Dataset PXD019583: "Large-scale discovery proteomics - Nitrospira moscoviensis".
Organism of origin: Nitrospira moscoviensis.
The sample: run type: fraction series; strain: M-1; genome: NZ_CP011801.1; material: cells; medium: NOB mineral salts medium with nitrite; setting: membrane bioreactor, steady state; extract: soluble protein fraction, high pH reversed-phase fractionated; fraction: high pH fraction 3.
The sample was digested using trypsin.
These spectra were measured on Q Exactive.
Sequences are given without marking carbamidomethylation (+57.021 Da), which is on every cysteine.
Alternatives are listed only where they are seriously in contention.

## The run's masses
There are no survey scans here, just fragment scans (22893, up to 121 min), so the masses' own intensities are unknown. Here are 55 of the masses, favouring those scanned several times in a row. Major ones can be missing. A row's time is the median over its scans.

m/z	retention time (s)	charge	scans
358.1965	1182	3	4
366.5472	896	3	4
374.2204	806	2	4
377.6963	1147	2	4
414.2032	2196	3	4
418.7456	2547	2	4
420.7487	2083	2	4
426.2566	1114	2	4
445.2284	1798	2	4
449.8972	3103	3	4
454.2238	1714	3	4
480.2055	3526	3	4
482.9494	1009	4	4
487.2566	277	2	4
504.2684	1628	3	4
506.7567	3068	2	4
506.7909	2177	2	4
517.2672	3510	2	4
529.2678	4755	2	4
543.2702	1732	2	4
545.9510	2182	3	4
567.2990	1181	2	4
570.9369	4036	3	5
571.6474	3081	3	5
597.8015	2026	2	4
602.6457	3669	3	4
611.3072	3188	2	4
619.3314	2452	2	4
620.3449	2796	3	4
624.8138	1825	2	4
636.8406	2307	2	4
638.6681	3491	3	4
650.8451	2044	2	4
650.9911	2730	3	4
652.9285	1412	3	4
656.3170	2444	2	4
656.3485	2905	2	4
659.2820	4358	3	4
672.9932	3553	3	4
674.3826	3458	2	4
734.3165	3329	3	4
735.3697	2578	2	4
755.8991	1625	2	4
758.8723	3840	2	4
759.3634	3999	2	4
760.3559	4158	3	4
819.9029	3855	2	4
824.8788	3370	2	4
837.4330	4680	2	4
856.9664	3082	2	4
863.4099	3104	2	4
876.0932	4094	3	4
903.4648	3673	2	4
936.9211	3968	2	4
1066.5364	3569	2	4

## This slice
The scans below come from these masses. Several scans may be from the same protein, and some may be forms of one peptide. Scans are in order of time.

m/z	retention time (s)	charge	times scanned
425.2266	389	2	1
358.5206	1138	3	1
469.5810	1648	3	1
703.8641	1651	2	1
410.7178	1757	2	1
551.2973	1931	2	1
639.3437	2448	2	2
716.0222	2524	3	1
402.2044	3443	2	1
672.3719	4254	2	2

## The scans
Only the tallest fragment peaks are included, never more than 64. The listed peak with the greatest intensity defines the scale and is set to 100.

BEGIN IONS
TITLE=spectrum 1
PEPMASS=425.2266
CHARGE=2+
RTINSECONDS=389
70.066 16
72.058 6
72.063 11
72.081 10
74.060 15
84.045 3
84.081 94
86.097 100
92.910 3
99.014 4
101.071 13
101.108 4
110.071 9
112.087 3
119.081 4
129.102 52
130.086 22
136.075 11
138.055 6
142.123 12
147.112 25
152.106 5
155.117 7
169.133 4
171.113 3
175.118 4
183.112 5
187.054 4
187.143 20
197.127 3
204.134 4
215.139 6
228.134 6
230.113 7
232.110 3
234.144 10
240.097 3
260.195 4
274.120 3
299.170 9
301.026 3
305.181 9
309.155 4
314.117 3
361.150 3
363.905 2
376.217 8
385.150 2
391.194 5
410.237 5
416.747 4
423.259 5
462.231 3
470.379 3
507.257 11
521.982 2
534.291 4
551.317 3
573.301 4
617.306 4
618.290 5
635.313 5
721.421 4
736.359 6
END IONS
Peptide candidates:
1. LTQMAASK (confidence 99%)
Protein: Putative Outer membrane lipoprotein carrier protein LolA (NITMOv2_0491, A0A0K2G8L8)
Assigned peaks:
- 86.097: imm. L/I
- 84.081: imm. K-NH3
- 129.102: y1-H2O
- 147.112: y1
- 130.086: y1-NH3
- 187.143: a2
- 74.060: imm. T
- 101.071: imm. Q
- 507.257: y5
- 234.144: y2
- 305.181: y3
- 376.217: y4
- 230.113: int. AAS
- 736.359: y7
- 215.139: b2
- 618.290: y6-NH3
- 635.313: y6
- 101.108: imm. K
- 617.306: y6-H2O
- 309.155: y6-H2O++
- 84.045: imm. Q-NH3
- 361.150: int. TQM
- 197.127: b2-H2O
- 274.120: int. MAA

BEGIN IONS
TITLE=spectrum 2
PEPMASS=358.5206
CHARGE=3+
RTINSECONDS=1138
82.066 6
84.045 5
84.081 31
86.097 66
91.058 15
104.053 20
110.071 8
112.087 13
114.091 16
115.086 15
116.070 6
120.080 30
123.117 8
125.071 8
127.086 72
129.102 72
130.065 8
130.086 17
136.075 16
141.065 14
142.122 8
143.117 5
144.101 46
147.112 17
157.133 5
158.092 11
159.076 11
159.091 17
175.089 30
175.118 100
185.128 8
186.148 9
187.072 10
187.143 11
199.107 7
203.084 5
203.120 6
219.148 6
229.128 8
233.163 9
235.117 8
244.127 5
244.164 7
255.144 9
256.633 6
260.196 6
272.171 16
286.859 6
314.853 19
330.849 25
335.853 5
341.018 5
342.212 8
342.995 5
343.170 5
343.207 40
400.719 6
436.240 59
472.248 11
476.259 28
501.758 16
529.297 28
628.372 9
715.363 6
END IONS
Peptide candidates:
1. AMADRPSLGR (confidence 90%)
Protein: Putative Glycosyl hydrolase, family 13 (NITMOv2_1021, A0A0K2G926)
Assigned peaks:
- 175.118: y1
- 86.097: imm. L/I
- 436.240: y8++
- 343.207: y6++
- 175.089: a2
- 104.053: imm. M
- 501.758: y9++
- 112.087: imm. R-NH3
- 158.092: y1-NH3
- 400.719: y7++
- 203.084: b2
- 343.170: int. ADR

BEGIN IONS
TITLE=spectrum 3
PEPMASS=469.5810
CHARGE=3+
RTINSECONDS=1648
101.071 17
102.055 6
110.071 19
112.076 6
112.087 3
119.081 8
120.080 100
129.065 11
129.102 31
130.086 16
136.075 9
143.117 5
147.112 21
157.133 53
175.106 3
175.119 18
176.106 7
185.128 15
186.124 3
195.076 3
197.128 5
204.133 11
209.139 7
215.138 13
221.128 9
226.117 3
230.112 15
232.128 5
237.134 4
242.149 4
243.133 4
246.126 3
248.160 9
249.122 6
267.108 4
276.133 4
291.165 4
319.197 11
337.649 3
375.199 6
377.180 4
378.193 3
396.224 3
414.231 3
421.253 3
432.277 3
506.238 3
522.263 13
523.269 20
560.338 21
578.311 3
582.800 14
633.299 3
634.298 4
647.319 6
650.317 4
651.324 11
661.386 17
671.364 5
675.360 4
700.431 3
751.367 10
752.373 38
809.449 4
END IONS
Peptide candidates:
1. IEGFERPVTSSGK (confidence 99%)
Protein: Putative Outer membrane lipoprotein carrier protein LolA (NITMOv2_0491, A0A0K2G8L8)
Assigned peaks:
- 120.080: imm. F
- 129.102: y1-H2O
- 147.112: y1
- 130.086: y1-NH3
- 582.800: y11++
- 215.138: a2
- 204.133: y2
- 102.055: imm. E
- 647.319: y12++
- 675.360: y7
- 291.165: y3
- 243.133: b2
- 378.193: y4
- 112.087: imm. R-NH3
- 186.124: y2-H2O
- 578.311: y6
Likely interfering peptide: AITQFAER (2+, m/z 468.25): y1 175.119, b2 185.128, y3 375.199, b4 414.231, y4 522.263, y5 650.317, y6 751.367

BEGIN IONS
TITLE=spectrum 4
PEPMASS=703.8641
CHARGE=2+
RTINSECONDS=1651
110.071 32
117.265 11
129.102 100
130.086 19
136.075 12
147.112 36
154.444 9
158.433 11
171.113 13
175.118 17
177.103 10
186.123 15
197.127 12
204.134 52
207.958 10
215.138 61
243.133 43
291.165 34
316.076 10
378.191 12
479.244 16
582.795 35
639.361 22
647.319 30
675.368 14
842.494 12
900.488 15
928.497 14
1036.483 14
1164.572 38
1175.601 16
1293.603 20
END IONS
The same neutral mass as scan 3, at another charge and at about the same time. Recurring here: scan 3's b2, y1, y2, y3, y7 and y12++.
Peptide candidates:
1. IEGFERPVTSSGK (confidence 99%)
Protein: Putative Outer membrane lipoprotein carrier protein LolA (NITMOv2_0491, A0A0K2G8L8)
Assigned peaks:
- 129.102: y1-H2O
- 215.138: a2
- 204.134: y2
- 243.133: b2
- 147.112: y1
- 291.165: y3
- 647.319: y12++
- 130.086: y1-NH3
- 479.244: y5
- 186.123: y2-H2O
- 675.368: y7
- 197.127: int. PV

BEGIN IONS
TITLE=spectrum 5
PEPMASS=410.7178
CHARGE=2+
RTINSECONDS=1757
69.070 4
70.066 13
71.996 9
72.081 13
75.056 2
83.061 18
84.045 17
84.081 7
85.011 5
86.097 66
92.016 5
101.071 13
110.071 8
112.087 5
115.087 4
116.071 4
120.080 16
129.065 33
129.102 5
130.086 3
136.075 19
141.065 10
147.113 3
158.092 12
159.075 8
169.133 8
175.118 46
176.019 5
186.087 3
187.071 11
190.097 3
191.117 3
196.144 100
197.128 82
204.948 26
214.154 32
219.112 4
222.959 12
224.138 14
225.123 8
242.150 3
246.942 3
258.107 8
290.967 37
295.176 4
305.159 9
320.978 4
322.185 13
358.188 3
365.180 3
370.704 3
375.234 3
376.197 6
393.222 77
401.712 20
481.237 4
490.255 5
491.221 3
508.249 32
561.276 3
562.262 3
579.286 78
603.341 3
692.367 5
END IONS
Peptide candidates:
1. QIADAFR (confidence 99%)
Protein: Plasmid stabilization system protein (NITMOv2_1736, A0A0K2GB09)
Assigned peaks:
- 579.286: y5
- 393.222: y3
- 86.097: imm. L/I
- 175.118: y1
- 214.154: a2
- 508.249: y4
- 401.712: parent-H2O++
- 84.045: imm. Q-NH3
- 120.080: imm. F
- 224.138: b2-H2O
- 101.071: a1
- 322.185: y2
- 158.092: y1-NH3
- 187.071: int. AD
- 305.159: y2-NH3
- 225.123: b2-NH3
- 159.075: int. AD-CO
- 258.107: int. ADA
- 376.197: y3-NH3
- 112.087: imm. R-NH3
- 692.367: y6
- 295.176: b3-H2O
- 481.237: b5-H2O
- 219.112: int. AF
- 561.276: y5-H2O
- 191.117: int. AF-CO
- 562.262: y5-NH3
- 242.150: b2
- 491.221: y4-NH3

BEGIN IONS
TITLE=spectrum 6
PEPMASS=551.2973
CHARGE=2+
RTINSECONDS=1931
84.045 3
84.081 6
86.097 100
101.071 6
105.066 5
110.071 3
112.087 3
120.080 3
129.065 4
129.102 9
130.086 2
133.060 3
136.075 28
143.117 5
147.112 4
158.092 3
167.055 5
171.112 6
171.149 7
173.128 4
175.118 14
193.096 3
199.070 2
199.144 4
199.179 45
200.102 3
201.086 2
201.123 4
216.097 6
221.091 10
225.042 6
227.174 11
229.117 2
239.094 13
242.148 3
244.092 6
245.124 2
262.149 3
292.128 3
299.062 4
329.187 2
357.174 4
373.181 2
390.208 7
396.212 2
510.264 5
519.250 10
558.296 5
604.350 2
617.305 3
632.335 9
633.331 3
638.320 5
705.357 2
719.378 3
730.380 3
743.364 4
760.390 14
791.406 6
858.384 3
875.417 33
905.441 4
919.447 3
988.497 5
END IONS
Peptide candidates:
1. IIDQLEQSR (confidence 99%)
Protein: Putative Type IV pilus biogenesis protein PilN (NITMOv2_1243, A0A0K2G9M4)
Assigned peaks:
- 86.097: imm. L/I
- 199.179: a2
- 875.417: y7
- 760.390: y6
- 175.118: y1
- 227.174: b2
- 519.250: y4
- 632.335: y5
- 390.208: y3
- 216.097: int. QS
- 101.071: imm. Q
- 244.092: int. DQ
- 988.497: y8
- 743.364: y6-NH3
- 201.123: int. ID-CO
- 357.174: int. IDQ
- 858.384: y7-NH3
- 262.149: y2
- 242.148: int. QL
- 84.045: imm. E-H2O
- 112.087: imm. R-NH3
- 158.092: y1-NH3
- 373.181: y3-NH3
- 229.117: int. ID
- 245.124: y2-NH3

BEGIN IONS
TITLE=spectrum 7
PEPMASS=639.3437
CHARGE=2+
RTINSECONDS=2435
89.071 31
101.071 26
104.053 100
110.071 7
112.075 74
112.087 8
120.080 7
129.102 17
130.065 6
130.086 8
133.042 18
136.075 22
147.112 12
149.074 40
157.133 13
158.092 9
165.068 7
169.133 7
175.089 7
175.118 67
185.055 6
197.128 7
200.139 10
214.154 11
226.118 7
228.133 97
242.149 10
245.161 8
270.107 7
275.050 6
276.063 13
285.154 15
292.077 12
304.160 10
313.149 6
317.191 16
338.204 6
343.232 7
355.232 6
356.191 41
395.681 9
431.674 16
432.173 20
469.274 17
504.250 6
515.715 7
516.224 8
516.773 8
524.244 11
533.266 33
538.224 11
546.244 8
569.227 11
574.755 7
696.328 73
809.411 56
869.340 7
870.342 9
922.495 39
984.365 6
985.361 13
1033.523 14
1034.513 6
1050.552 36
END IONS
Peptide candidates:
1. QVQDFEQKKK (confidence 85%)
Protein: Putative Type IV pilus biogenesis protein PilN (NITMOv2_1243, A0A0K2G9M4)
Assigned peaks:
- 228.133: b2
- 356.191: b3
- 922.495: y7
- 1050.552: y8
- 533.266: int. FEQK
- 101.071: a1
- 129.102: y1-H2O
- 1033.523: y8-NH3
- 147.112: y1
- 200.139: a2
- 130.086: y1-NH3
- 516.773: y8-H2O++
- 120.080: imm. F

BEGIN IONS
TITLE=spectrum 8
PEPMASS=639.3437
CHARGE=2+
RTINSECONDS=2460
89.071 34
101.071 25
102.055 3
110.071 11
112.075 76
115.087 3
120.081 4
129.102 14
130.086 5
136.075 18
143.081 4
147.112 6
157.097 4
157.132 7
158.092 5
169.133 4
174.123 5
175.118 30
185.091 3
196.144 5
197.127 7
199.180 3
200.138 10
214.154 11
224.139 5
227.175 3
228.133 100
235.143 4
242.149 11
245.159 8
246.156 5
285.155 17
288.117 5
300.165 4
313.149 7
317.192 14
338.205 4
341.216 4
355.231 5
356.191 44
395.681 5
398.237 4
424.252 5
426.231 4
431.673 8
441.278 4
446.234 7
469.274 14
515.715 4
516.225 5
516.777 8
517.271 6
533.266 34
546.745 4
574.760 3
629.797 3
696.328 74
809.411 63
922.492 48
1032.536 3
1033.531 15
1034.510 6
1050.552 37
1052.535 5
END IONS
The same precursor as scan 7 and at about the same time. The peaks in common include scan 7's b2, b3, y1, y7 and y8.
Peptide candidates:
1. QVQDFEQKKK (confidence 85%)
Protein: Putative Type IV pilus biogenesis protein PilN (NITMOv2_1243, A0A0K2G9M4)
Assigned peaks:
- 228.133: b2
- 922.492: y7
- 356.191: b3
- 1050.552: y8
- 533.266: int. FEQK
- 101.071: a1
- 1033.531: y8-NH3
- 129.102: y1-H2O
- 200.138: a2
- 516.777: y8-H2O++
- 147.112: y1
- 517.271: y8-NH3++
- 130.086: y1-NH3
- 120.081: imm. F
- 1032.536: y8-H2O
- 102.055: imm. E

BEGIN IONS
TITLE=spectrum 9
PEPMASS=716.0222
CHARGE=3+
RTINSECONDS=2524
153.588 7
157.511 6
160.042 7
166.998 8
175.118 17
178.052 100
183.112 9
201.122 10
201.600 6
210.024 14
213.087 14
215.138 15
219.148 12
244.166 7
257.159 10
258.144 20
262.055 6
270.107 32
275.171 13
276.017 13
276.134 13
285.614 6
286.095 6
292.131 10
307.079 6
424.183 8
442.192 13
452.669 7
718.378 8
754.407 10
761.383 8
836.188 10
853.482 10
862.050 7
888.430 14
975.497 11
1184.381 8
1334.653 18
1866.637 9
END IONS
Peptide candidates: no confident match

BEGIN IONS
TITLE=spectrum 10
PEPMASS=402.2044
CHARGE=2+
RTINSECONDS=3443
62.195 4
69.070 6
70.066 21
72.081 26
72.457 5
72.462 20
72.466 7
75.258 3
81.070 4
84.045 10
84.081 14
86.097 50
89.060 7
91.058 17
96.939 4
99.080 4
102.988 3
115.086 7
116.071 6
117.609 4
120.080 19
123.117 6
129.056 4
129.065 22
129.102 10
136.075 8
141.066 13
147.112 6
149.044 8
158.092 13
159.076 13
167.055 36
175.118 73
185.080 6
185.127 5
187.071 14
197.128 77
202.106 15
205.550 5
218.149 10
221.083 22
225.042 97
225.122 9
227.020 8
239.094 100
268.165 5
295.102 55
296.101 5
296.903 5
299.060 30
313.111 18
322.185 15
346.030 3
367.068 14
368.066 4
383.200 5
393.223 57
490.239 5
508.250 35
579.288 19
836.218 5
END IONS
Against scan 5, this peptide measures about 17.03 Da lighter. Recurring here: that scan's y1, y2, y3, y4 and y5. Moved by the same mass: scan 5's b2 to 225.122.
Peptide candidates:
1. [Gln->pyro-Glu]-QIADAFR (confidence 99%)
Protein: Plasmid stabilization system protein (NITMOv2_1736, A0A0K2GB09)
Assigned peaks:
- 197.128: a2
- 175.118: y1
- 393.223: y3
- 86.097: imm. L/I
- 508.250: y4
- 579.288: y5
- 120.080: imm. F
- 322.185: y2
- 158.092: y1-NH3
- 84.045: a1
- 225.122: b2
- 268.165: a3
- 490.239: y4-H2O

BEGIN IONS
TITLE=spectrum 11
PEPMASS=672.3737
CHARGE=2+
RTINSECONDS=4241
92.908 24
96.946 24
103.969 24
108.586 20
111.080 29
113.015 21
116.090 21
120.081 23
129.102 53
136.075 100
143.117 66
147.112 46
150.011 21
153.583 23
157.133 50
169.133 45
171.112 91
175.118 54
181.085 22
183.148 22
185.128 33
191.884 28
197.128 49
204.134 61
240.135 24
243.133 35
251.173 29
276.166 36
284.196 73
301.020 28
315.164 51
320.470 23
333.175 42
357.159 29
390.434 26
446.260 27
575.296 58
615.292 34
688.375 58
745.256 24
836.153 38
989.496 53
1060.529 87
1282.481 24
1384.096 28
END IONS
Peptide candidates:
1. LGIASDVIELEGK (confidence 99%)
Protein: Putative Type IV pilus biogenesis protein PilN (NITMOv2_1243, A0A0K2G9M4)
Assigned peaks:
- 171.112: b2
- 284.196: b3
- 143.117: a2
- 204.134: y2
- 688.375: y6
- 575.296: y5
- 129.102: y1-H2O
- 989.496: y9
- 315.164: y3-H2O
- 147.112: y1
- 333.175: y3
- 446.260: y4

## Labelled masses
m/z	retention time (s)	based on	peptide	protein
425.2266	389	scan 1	LTQMAASK	Putative Outer membrane lipoprotein carrier protein LolA (A0A0K2G8L8)
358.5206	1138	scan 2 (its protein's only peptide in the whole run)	AMADRPSLGR	Putative Glycosyl hydrolase, family 13 (A0A0K2G926) (rests on one peptide)
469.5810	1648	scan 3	IEGFERPVTSSGK	Putative Outer membrane lipoprotein carrier protein LolA (A0A0K2G8L8)
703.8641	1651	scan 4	IEGFERPVTSSGK	Putative Outer membrane lipoprotein carrier protein LolA (A0A0K2G8L8)
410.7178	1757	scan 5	QIADAFR	Plasmid stabilization system protein (A0A0K2GB09)
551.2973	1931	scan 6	IIDQLEQSR	Putative Type IV pilus biogenesis protein PilN (A0A0K2G9M4)
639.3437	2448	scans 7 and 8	QVQDFEQKKK	Putative Type IV pilus biogenesis protein PilN (A0A0K2G9M4)
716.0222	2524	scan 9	unknown	-
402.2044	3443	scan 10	[Gln->pyro-Glu]-QIADAFR	Plasmid stabilization system protein (A0A0K2GB09)
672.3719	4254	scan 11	LGIASDVIELEGK	Putative Type IV pilus biogenesis protein PilN (A0A0K2G9M4)

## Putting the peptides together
- Scans 1, 3 and 4: 2 peptides of Putative Outer membrane lipoprotein carrier protein LolA (NITMOv2_0491, A0A0K2G8L8). These scans cover residues 60-72 and 115-122 of its 235 residues.
- Scans 6, 7, 8 and 11: 3 peptides of Putative Type IV pilus biogenesis protein PilN (NITMOv2_1243, A0A0K2G9M4). These scans cover residues 73-82, 90-98 and 122-134 of its 183 residues.